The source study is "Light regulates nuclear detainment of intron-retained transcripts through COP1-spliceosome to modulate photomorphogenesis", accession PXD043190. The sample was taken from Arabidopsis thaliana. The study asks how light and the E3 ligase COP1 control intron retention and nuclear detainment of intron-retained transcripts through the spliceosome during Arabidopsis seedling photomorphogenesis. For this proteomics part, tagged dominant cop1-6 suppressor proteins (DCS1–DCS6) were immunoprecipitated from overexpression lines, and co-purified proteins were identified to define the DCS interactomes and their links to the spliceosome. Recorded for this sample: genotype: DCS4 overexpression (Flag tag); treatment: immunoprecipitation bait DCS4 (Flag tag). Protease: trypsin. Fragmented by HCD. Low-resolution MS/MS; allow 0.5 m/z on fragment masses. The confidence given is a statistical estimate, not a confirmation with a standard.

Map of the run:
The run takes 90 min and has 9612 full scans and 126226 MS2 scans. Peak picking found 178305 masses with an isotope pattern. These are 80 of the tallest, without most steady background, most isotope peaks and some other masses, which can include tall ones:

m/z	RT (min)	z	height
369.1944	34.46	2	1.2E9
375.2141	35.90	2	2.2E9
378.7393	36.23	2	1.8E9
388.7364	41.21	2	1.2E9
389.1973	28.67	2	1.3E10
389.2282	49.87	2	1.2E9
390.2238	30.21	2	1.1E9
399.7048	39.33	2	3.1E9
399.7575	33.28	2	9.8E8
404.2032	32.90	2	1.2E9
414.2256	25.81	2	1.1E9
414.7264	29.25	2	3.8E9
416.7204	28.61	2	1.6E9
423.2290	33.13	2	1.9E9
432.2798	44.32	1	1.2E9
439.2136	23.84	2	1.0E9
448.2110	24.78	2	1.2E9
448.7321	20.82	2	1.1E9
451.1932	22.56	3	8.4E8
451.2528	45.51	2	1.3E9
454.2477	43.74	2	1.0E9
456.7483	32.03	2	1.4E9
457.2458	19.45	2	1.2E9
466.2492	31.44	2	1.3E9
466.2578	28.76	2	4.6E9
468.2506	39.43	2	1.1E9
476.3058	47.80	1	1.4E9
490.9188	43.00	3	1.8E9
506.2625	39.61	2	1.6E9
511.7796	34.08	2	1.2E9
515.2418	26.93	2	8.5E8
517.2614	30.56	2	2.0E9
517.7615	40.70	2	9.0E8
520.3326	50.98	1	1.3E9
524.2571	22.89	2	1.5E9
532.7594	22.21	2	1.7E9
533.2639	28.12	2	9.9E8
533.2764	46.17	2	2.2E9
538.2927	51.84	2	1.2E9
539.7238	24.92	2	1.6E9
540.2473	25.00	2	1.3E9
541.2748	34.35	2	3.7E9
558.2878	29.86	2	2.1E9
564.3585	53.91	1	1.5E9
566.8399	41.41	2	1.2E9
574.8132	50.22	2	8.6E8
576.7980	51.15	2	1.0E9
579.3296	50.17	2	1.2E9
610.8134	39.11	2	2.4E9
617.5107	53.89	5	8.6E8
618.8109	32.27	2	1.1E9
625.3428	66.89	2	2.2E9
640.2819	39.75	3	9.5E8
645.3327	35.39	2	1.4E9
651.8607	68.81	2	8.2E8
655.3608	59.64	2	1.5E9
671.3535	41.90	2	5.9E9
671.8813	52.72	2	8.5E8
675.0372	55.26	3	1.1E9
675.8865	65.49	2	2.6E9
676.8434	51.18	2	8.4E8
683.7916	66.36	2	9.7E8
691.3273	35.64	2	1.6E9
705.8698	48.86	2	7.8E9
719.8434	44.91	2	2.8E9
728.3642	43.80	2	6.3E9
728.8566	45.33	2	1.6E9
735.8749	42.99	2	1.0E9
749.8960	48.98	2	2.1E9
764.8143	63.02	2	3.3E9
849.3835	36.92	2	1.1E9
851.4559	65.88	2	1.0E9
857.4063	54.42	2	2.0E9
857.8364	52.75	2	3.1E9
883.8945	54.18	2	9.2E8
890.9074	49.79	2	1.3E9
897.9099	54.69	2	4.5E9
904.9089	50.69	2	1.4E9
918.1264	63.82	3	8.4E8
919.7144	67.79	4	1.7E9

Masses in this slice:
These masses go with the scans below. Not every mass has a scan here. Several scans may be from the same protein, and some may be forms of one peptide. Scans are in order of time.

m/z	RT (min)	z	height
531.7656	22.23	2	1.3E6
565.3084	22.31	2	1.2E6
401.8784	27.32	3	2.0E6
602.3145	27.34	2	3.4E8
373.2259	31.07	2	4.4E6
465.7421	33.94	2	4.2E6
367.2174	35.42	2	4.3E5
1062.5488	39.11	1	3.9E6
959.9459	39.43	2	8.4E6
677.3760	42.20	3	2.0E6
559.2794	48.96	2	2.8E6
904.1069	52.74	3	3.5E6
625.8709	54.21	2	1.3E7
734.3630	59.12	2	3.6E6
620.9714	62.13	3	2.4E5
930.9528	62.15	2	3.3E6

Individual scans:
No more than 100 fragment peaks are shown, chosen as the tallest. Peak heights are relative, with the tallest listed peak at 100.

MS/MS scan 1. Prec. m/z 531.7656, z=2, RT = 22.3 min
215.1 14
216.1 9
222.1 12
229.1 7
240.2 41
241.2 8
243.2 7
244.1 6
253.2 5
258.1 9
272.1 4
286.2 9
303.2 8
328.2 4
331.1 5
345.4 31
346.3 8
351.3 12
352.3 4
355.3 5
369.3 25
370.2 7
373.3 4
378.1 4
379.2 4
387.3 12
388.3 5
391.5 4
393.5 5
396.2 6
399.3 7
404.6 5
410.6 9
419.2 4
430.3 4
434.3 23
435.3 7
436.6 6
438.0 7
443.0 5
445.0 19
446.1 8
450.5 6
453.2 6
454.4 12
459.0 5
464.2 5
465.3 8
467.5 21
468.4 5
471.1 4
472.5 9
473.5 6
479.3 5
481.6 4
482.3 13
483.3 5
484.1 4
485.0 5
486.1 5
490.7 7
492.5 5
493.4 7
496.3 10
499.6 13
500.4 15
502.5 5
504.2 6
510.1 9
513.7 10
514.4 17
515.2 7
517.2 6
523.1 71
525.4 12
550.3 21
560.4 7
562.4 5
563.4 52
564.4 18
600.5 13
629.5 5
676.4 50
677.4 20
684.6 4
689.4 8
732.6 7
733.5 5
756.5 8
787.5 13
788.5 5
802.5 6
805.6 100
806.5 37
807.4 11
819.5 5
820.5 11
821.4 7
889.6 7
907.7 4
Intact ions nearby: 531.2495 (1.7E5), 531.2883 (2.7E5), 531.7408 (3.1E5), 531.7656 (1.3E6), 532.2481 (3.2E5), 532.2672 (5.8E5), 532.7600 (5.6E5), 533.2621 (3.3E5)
Candidate peptides:
1) EKEIEMQR (prob. 99%)
Fragment assignments: 805.6 is y6; 523.1 is p-18^2+; 563.4 is y4; 676.4 is y5; 240.2 is b2-18; 806.5 is y6 M+1; 369.3 is b3-18; 434.3 is y3; 467.5 is y7^2+; 677.4 is y5 M+1; 564.4 is y4 M+1; 500.4 is b4; 482.3 is b4-18; 387.3 is b3; 303.2 is y2; 435.3 is y3 M+1

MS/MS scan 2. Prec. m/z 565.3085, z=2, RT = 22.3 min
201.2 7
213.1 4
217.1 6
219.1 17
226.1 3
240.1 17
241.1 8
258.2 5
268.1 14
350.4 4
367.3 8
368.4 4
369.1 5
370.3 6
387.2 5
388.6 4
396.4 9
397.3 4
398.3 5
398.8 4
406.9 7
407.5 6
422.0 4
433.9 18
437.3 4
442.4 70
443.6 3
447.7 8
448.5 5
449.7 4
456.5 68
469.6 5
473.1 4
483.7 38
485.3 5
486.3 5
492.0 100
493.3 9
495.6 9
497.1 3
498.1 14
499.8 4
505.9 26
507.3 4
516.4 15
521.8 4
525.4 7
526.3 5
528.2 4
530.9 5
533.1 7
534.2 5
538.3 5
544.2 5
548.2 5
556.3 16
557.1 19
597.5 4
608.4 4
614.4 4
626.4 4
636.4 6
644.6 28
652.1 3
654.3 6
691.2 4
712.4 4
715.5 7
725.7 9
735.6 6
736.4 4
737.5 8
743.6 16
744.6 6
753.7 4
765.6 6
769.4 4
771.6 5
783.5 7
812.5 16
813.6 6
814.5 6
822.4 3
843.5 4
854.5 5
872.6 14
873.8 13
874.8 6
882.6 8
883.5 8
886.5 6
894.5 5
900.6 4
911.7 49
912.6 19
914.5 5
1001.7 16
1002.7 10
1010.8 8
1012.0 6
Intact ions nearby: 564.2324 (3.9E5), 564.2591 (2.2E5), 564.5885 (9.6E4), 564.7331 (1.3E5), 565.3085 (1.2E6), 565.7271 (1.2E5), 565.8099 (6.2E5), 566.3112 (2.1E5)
Candidate peptides:
1) KEEEKPAVVT (prob. 99%)
Fragment assignments: 456.5 is b8^2+; 911.7 is b8; 505.9 is b9^2+; 912.6 is b8 M+1; 240.1 is b2-18; 219.1 is y2; 556.3 is p-18^2+; 743.6 is y7; 1001.7 is y9; 812.5 is b7; 516.4 is b4; 872.6 is y8; 1002.7 is y9 M+1; 201.2 is y2-18; 744.6 is y7 M+1; 813.6 is b7 M+1; 370.3 is b3-17; 387.2 is b3; 258.2 is b2; 626.4 is b5-18; 597.5 is y6-17; 614.4 is y6

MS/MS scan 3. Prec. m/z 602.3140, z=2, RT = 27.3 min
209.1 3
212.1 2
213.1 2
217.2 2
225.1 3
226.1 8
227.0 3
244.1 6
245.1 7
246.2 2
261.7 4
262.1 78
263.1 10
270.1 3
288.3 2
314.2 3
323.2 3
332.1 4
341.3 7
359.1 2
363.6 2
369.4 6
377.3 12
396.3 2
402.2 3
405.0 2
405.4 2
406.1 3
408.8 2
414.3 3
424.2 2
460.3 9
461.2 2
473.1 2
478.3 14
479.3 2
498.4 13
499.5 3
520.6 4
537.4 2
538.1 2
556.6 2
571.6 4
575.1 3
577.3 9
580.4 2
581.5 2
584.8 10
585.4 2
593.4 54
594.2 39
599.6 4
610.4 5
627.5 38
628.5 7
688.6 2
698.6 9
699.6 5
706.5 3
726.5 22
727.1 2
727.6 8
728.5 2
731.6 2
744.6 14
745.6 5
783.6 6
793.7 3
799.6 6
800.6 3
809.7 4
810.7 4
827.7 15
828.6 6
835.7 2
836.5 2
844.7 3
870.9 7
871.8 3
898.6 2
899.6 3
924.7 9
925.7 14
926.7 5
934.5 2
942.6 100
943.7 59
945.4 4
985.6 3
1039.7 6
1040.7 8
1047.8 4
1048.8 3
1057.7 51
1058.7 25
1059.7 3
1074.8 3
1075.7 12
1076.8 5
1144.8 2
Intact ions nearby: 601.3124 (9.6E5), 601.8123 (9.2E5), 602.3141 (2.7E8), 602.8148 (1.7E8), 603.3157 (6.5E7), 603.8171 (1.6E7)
Candidate peptides:
1) RIGSYIHDSR (prob. 95%)
Fragment assignments: 942.6 is b8; 262.1 is y2; 943.7 is b8 M+1; 593.4 is p-18^2+; 627.5 is y5; 827.7 is b7; 925.7 is b8-17; 377.3 is y3; 577.3 is b5; 924.7 is b8-18; 628.5 is y5 M+1; 828.6 is b7 M+1; 610.4 is y5-17; 926.7 is b8-17 M+1; 414.3 is b4; 934.5 is y8

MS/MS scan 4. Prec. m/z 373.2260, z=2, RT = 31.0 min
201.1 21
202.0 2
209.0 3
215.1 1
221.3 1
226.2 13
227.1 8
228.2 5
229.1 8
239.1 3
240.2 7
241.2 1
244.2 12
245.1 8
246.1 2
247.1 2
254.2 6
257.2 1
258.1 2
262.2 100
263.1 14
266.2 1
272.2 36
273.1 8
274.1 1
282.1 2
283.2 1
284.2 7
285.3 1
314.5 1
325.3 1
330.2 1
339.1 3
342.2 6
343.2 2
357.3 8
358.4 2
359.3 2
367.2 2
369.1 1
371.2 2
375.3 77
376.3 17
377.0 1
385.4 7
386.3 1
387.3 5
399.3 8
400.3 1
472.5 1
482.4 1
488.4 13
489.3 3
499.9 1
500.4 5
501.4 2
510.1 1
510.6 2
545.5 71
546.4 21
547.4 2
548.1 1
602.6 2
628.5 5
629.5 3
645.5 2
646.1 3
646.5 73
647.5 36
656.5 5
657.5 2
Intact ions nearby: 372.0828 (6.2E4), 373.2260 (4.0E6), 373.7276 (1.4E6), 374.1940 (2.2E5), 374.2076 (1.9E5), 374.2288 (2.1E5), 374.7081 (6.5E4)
Candidate peptides:
1) SIGLEVK (prob. 35%)
2) VTGILDK (prob. 30%)
3) other (prob. 35%)
The evidence is split between these peptides.
Fragment assignments under the best match: 375.3 is y3; 545.5 is y5; 546.4 is y5 M+1; 201.1 is b2; 376.3 is y3 M+1; 488.4 is y4; 229.1 is y2-17; 357.3 is y3-18; 240.2 is b3-18; 500.4 is b5; 489.3 is y4 M+1; 371.2 is b4; 358.4 is y3-18 M+1; 501.4 is b5 M+1

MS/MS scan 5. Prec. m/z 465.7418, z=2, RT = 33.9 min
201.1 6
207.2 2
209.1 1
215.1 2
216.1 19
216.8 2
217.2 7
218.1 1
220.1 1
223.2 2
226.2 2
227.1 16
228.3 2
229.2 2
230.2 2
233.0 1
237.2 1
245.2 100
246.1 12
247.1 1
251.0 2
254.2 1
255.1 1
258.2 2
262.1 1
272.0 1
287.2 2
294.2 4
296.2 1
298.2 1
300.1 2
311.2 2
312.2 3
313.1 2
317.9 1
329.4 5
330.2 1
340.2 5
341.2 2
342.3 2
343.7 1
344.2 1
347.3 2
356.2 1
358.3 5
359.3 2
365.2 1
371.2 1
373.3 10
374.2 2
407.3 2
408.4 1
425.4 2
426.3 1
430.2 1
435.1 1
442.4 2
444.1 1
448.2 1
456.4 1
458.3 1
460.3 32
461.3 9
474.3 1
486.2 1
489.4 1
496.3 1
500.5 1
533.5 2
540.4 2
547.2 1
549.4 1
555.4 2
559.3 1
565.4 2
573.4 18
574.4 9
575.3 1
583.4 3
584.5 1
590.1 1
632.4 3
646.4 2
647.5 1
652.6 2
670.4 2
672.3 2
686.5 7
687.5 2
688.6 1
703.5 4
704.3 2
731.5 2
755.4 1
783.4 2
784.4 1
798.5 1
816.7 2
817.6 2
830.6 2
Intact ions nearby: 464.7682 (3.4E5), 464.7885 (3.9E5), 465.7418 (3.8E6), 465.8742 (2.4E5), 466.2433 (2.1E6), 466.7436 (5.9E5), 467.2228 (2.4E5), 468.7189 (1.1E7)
Candidate peptides:
1) EDLLSKPE (prob. 99%)
Fragment assignments: 245.2 is y2 or b2; 460.3 is y4; 573.4 is y5; 227.1 is b2-18 or y2-18; 373.3 is y3; 461.3 is y4 M+1; 574.4 is y5 M+1; 340.2 is b3-18; 358.3 is b3; 374.2 is y3 M+1; 555.4 is y5-18

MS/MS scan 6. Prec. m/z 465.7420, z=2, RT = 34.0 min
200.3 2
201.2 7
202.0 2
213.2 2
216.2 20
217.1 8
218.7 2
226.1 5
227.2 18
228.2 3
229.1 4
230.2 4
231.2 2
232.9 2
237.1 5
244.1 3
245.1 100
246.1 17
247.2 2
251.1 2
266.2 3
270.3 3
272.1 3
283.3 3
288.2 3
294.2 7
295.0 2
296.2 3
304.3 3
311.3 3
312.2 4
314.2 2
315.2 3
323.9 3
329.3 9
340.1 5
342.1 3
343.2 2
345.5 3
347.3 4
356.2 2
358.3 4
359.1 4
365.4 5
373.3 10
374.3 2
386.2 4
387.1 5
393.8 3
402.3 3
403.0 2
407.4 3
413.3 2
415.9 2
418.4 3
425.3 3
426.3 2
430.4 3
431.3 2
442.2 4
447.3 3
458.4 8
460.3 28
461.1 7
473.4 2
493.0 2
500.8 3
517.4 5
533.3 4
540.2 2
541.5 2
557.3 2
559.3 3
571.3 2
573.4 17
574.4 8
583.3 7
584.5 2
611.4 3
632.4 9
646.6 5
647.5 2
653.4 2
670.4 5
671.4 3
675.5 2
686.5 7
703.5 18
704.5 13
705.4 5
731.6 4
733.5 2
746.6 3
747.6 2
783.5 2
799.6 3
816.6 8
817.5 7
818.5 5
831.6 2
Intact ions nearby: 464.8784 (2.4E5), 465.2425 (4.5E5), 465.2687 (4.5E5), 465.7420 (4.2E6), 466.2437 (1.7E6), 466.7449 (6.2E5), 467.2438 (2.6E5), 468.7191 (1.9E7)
The same precursor as scan 5 and at about the same time. Recurring here: that scan's b3, y3, y4 and y5.
Candidate peptides:
1) EDLLSKPE (prob. 99%)
Fragment assignments: 245.1 is y2 or b2; 460.3 is y4; 227.2 is b2-18 or y2-18; 573.4 is y5; 373.3 is y3; 574.4 is y5 M+1; 461.1 is y4 M+1; 358.3 is b3; 356.2 is y3-17; 374.3 is y3 M+1

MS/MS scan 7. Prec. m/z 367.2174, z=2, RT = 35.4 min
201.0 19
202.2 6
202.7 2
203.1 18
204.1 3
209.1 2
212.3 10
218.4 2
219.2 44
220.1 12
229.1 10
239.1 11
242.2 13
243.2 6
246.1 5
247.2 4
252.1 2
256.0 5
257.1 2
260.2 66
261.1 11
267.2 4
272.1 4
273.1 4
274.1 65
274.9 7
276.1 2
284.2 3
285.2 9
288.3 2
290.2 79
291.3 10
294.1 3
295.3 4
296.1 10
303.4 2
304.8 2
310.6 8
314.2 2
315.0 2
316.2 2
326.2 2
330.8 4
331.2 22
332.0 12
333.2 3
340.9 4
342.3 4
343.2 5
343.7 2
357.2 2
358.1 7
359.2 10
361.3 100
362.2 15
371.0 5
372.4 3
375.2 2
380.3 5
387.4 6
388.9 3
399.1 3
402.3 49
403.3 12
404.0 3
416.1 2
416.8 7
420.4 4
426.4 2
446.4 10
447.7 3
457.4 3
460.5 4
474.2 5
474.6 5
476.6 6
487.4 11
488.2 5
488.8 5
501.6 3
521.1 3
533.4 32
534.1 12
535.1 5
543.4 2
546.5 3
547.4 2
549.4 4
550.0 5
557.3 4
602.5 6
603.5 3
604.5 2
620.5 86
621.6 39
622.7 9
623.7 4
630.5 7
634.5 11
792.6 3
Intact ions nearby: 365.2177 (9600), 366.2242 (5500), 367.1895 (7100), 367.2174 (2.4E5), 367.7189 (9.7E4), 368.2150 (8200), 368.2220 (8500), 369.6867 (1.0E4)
Candidate peptides:
1) LSMAAIK (prob. 98%)
Fragment assignments: 620.5 is y6; 260.2 is y2; 402.3 is y4; 621.6 is y6 M+1; 533.4 is y5; 331.2 is y3; 201.0 is b2; 242.2 is y2-18; 310.6 is y6^2+; 474.2 is b5

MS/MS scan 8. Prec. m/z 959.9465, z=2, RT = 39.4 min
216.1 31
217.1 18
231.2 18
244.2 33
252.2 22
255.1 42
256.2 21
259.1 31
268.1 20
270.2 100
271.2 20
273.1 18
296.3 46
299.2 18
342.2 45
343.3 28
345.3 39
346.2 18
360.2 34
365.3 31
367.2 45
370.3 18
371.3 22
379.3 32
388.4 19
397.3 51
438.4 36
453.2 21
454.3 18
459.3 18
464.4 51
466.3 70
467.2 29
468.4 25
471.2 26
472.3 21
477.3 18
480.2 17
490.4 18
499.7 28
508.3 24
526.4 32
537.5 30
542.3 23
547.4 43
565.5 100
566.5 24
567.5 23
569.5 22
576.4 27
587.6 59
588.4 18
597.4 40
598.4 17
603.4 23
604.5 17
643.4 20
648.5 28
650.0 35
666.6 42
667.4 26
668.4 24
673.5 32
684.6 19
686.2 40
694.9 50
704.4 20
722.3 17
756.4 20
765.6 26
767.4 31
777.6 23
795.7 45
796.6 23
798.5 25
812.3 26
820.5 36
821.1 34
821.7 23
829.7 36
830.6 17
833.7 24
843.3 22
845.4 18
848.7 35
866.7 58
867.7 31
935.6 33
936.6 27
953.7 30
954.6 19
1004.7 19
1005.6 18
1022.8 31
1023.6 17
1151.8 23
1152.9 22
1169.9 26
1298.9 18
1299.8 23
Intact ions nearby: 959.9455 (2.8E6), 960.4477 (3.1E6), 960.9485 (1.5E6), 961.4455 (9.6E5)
Candidate peptides:
1) TPAPVVTEASSEESGNTATA (prob. 99%)
Fragment assignments: 270.2 is b3; 565.5 is b6; 466.3 is b5; 866.7 is b9; 795.7 is b8; 367.2 is b4; 547.4 is b6-18; 666.6 is b7; 935.6 is b10-18; 867.7 is b9 M+1; 953.7 is b10; 537.5 is a6; 467.2 is b5 M+1; 648.5 is b7-18; 1169.9 is b12; 566.5 is b6 M+1; 603.4 is y7-18; 777.6 is b8-18; 796.6 is b8 M+1; 252.2 is b3-18; 954.6 is b10 M+1; 477.3 is y5; 1298.9 is b13

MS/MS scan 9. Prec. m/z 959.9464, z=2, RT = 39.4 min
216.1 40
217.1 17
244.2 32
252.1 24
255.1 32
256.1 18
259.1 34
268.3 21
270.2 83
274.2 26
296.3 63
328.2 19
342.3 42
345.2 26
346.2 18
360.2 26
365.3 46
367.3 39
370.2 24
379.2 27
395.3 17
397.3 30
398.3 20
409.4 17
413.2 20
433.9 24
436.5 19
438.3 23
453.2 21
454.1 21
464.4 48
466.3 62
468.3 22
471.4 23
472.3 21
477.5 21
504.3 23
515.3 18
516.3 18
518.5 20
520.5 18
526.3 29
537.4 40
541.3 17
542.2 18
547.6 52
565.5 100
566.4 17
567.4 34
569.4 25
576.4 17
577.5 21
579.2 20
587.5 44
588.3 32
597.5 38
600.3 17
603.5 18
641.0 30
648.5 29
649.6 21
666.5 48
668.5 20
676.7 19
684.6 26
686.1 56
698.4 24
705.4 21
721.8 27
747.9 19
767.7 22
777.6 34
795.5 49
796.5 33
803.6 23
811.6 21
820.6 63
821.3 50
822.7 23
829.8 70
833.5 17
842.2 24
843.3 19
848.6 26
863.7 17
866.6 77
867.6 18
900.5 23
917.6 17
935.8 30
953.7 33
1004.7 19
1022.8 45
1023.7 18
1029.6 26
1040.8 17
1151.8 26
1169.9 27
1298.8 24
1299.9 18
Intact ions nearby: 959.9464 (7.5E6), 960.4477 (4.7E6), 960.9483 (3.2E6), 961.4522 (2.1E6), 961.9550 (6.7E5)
The same precursor as scan 8 and at about the same time. The peaks in common include that scan's b5, b6, b7, b8, b9, b10, b13 and y5.
Candidate peptides:
1) TPAPVVTEASSEESGNTATA (prob. 99%)
Fragment assignments: 565.5 is b6; 270.2 is b3; 866.6 is b9; 466.3 is b5; 795.5 is b8; 666.5 is b7; 537.4 is a6; 367.3 is b4; 777.6 is b8-18; 796.5 is b8 M+1; 953.7 is b10; 648.5 is b7-18; 848.6 is b9-18; 1298.8 is b13; 438.3 is a5; 477.5 is y5; 867.6 is b9 M+1; 1299.9 is b13 M+1; 566.4 is b6 M+1; 1040.8 is b11

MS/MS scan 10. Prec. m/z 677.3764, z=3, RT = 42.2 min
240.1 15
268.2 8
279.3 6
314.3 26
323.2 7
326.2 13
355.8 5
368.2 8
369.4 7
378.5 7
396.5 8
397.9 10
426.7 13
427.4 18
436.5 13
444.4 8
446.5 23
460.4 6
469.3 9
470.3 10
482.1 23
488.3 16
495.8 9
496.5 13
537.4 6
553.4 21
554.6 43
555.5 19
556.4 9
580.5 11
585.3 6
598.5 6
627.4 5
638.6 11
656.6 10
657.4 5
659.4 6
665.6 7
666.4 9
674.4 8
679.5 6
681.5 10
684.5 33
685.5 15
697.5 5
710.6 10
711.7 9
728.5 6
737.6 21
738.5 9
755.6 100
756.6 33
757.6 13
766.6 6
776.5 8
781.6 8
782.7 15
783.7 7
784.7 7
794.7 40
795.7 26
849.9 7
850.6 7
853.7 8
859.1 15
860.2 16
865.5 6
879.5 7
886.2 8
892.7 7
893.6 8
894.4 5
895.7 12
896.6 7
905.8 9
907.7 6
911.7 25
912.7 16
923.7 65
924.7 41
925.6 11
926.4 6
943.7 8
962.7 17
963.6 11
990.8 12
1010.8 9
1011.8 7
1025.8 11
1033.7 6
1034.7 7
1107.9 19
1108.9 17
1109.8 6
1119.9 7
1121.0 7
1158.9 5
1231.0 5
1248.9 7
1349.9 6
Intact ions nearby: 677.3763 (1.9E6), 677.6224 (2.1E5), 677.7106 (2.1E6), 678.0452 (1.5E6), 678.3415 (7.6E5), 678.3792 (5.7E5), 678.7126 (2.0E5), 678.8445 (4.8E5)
Candidate peptides:
1) KEETPVAPAPVETKPAAPVV (prob. 99%)
Fragment assignments: 755.6 is b7; 923.7 is b9; 554.6 is y11^2+; 924.7 is b9 M+1; 684.5 is b6; 756.6 is b7 M+1; 314.3 is y3; 911.7 is y9; 553.4 is y6; 737.6 is b7-18; 1107.9 is y11; 912.7 is y9 M+1; 488.3 is b4; 782.7 is y8; 685.5 is b6 M+1; 859.1 is b17^2+; 895.7 is a9; 638.6 is y13^2+ or b19^3+; 470.3 is b4-18; 656.6 is a6; 681.5 is y7; 1010.8 is y10; 666.4 is b6-18 or b13-18^2+; 738.5 is b7-18 M+1; 893.6 is y9-18; 1011.8 is y10 M+1; 1119.9 is b11; 1248.9 is b12; 783.7 is y8 M+1; 378.5 is b7^2+; 585.3 is b5; 1349.9 is b13; 907.7 is b18^2+

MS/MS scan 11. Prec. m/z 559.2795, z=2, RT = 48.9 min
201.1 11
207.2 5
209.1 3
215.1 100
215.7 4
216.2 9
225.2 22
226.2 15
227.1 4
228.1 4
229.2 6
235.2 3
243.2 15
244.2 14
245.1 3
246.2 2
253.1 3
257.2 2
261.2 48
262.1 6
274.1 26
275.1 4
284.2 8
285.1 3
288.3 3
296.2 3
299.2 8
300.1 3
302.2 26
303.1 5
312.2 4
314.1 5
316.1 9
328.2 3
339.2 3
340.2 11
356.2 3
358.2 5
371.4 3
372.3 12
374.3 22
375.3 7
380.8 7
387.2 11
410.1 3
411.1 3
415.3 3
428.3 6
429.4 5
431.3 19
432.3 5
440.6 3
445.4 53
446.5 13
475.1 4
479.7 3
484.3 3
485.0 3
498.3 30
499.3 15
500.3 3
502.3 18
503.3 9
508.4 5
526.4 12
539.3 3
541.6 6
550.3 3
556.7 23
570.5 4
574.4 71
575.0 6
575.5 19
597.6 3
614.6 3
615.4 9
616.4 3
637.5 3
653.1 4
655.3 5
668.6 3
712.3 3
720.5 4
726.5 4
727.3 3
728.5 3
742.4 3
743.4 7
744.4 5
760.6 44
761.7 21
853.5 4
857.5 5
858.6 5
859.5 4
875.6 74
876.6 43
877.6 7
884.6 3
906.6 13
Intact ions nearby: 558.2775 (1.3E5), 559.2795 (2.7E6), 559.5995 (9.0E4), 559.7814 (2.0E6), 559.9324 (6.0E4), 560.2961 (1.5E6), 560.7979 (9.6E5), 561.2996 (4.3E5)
Candidate peptides:
1) EIDWEALNK (prob. 99%)
Fragment assignments: 215.1 is a2; 875.6 is y7; 574.4 is y5; 445.4 is y4; 261.2 is y2; 760.6 is y6; 876.6 is y7 M+1; 374.3 is y3; 225.2 is b2-18; 761.7 is y6 M+1; 243.2 is b2; 446.5 is y4 M+1; 526.4 is b4-18; 340.2 is b3-18; 375.3 is y3 M+1; 358.2 is b3

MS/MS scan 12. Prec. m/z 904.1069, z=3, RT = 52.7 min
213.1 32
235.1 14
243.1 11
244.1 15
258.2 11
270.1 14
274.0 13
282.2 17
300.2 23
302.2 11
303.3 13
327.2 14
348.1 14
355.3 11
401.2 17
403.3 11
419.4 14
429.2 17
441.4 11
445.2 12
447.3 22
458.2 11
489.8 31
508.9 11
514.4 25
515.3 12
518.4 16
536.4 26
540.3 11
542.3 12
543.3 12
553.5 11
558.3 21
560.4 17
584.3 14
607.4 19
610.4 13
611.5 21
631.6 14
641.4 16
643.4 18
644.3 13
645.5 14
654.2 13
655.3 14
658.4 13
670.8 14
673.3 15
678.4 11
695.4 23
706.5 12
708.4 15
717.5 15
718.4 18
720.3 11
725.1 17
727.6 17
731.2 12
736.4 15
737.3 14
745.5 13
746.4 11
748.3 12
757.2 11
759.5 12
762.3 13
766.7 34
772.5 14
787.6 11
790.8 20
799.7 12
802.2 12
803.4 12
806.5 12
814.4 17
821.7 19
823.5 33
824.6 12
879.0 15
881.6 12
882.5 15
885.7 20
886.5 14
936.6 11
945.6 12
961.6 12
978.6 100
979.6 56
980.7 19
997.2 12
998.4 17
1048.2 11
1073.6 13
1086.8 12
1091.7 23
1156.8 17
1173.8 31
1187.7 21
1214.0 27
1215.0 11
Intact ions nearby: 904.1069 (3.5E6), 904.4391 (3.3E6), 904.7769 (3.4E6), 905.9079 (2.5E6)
Candidate peptides:
1) VLSFIAKPDNAGYGSVIPDAHDAESH (prob. 99%)
Fragment assignments: 978.6 is y9; 979.6 is y9 M+1; 766.7 is y7; 823.5 is b24^3+; 213.1 is b2; 489.8 is y9^2+; 695.4 is y6; 1091.7 is y10; 447.3 is b4; 558.3 is y5; 560.4 is b5; 1156.8 is b11; 717.5 is b14^2+; 631.6 is b6; 759.5 is b7; 881.6 is y8; 243.1 is y2

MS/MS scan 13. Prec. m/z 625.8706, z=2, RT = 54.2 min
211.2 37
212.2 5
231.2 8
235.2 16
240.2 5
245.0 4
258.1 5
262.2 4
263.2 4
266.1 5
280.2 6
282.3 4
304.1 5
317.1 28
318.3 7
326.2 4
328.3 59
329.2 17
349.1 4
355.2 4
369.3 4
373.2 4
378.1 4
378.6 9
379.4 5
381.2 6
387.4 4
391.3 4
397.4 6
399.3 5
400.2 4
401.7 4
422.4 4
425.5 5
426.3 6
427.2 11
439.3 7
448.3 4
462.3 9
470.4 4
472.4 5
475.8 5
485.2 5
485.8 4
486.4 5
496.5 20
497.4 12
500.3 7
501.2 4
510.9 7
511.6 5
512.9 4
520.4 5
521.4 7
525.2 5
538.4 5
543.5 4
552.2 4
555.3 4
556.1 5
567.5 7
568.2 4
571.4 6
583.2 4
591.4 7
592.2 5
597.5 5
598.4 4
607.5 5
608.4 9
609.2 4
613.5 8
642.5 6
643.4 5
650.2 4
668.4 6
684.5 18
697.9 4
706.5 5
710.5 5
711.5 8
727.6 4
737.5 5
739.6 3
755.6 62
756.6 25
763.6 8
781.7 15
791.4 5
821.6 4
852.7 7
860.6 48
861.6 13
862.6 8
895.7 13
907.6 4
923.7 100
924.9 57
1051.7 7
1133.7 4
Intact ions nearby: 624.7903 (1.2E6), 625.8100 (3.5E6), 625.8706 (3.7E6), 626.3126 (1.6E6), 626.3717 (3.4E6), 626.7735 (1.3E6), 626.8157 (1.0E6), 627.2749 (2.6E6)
Candidate peptides:
1) KEEILAAPAPIV (prob. 99%)
Fragment assignments: 923.7 is b9; 755.6 is b7; 328.3 is y3; 924.9 is b9 M+1; 756.6 is b7 M+1; 496.5 is y5; 684.5 is b6; 895.7 is a9; 427.2 is b8^2+; 378.6 is b7^2+; 613.5 is b5; 231.2 is y2; 852.7 is b8; 500.3 is b4; 737.5 is b7-18; 399.3 is y4; 472.4 is a4; 240.2 is b2-18; 387.4 is b3; 369.3 is b3-18; 1133.7 is b11

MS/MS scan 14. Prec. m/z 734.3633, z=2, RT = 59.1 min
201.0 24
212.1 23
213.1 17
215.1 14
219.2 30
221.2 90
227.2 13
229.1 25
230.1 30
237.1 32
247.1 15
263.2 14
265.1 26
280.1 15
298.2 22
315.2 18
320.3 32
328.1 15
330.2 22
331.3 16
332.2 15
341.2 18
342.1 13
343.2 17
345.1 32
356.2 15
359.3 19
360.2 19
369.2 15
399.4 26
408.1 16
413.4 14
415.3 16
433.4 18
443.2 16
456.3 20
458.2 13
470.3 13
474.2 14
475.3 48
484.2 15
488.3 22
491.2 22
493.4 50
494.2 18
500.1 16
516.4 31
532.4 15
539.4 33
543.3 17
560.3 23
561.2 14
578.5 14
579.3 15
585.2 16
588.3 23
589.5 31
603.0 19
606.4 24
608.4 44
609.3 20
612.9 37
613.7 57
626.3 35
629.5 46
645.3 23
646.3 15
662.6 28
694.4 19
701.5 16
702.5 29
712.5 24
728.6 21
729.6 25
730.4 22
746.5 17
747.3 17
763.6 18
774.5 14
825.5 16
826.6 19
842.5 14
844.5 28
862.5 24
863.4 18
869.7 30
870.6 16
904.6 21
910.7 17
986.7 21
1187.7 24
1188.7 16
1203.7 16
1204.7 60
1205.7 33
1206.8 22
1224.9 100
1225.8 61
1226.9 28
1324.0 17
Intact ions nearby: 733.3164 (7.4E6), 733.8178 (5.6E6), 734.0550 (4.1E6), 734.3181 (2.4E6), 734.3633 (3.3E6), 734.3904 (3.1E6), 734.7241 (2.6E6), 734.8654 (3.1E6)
Candidate peptides:
1) YTIDLPATEGSTLS (prob. 25%)
2) other (prob. 75%)
Fragment assignments: 493.4 is b4; 475.3 is b4-18; 320.3 is y3; 237.1 is a2; 219.2 is y2; 265.1 is b2; 862.5 is y9; 606.4 is b5; 588.3 is b5-18; 694.4 is y7; 494.2 is b4 M+1; 1203.7 is y12; 247.1 is b2-18; 578.5 is a5; 774.5 is b7

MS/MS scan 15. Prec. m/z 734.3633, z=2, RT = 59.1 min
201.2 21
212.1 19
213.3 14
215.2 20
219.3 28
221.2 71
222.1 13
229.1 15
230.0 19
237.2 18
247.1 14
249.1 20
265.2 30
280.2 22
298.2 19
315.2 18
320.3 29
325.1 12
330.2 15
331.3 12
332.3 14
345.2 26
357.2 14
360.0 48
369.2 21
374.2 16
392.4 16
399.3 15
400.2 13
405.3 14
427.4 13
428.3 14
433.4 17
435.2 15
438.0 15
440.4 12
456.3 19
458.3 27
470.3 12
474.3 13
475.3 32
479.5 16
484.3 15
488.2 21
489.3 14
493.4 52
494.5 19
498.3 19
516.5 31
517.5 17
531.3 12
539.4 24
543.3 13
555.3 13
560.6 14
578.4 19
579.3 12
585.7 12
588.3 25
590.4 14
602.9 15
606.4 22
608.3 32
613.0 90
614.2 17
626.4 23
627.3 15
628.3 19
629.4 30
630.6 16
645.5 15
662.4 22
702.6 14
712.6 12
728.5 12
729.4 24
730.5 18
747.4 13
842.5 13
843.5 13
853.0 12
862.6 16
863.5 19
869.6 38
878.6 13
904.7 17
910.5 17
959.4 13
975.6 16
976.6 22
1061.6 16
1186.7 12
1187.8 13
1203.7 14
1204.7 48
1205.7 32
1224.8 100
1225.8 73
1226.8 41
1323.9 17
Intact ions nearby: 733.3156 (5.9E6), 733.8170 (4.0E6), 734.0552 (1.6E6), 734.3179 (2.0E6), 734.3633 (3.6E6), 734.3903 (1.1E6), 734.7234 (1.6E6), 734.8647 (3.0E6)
Candidate peptides: none found

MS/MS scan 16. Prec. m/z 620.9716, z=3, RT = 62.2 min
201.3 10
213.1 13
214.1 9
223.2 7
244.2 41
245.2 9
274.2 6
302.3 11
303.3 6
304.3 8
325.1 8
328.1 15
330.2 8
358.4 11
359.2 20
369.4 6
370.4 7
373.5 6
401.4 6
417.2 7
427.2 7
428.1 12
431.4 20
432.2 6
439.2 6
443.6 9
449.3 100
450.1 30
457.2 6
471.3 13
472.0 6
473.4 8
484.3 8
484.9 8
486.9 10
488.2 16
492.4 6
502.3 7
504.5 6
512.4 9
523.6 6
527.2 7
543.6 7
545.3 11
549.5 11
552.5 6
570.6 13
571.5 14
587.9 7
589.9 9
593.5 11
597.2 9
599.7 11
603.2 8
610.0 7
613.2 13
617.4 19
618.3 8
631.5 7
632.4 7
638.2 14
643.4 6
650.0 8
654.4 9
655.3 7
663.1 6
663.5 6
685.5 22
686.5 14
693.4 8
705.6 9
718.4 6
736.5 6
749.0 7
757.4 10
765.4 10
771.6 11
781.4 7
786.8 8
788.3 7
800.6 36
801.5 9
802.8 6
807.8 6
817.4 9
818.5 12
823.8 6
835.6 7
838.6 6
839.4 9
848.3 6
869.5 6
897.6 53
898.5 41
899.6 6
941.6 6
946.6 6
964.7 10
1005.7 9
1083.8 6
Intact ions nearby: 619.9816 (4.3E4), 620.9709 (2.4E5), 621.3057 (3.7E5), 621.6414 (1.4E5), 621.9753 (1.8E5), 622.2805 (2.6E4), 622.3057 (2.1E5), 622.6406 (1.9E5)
Candidate peptides:
1) VTFPGFEGEPDDVLNPK (prob. 99%)
Fragment assignments: 449.3 is y8^2+; 897.6 is y8; 244.2 is y2; 800.6 is y7; 685.5 is y6; 471.3 is y4; 570.6 is y5; 358.4 is y3; 201.3 is b2; 757.4 is y14^2+; 964.7 is b9; 801.5 is y7 M+1; 835.6 is b8; 502.3 is b5; 1083.8 is y10

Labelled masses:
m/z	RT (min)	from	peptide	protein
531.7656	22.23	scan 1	EKEIEMQR	PETs
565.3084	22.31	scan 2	KEEEKPAVVT	PATL2
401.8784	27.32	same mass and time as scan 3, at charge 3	RIGSYIHDSR	PETs
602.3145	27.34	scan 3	RIGSYIHDSR	PETs
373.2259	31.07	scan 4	SIGLEVK (only a guess)	-
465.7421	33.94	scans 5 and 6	EDLLSKPE	PETs
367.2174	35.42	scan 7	LSMAAIK	SEC15B
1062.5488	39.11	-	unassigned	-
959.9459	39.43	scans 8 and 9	TPAPVVTEASSEESGNTATA	PETs
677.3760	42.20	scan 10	KEETPVAPAPVETKPAAPVV	PATL2
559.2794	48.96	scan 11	EIDWEALNK	OVA3
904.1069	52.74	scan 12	VLSFIAKPDNAGYGSVIPDAHDAESH	At4g13780
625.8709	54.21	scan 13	KEEILAAPAPIV	PATL2
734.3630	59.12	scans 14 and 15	YTIDLPATEGSTLS (only a guess)	PATL2, if the peptide is right
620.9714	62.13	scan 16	VTFPGFEGEPDDVLNPK	At4g13780
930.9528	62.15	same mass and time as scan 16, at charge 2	VTFPGFEGEPDDVLNPK	At4g13780

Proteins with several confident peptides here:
- Scans 1, 3, 5, 6, 8 and 9: 4 peptides of Polyprotein of EF-Ts, chloroplastic (PETs, Q9SZD6). These scans cover residues 494-513, 646-653, 814-823 and 876-883 of its 953 residues.
- Scans 2, 10 and 13: 3 peptides of Patellin-2 (PATL2, Q56ZI2). These scans cover residues 171-182, 187-206 and 302-311 of its 683 residues. Scan 14 may belong here too.
- Scans 12 and 16: 2 peptides of Methionine--tRNA ligase, cytoplasmic (At4g13780, Q9SVN5). These scans cover residues 412-437 and 737-753 of its 797 residues.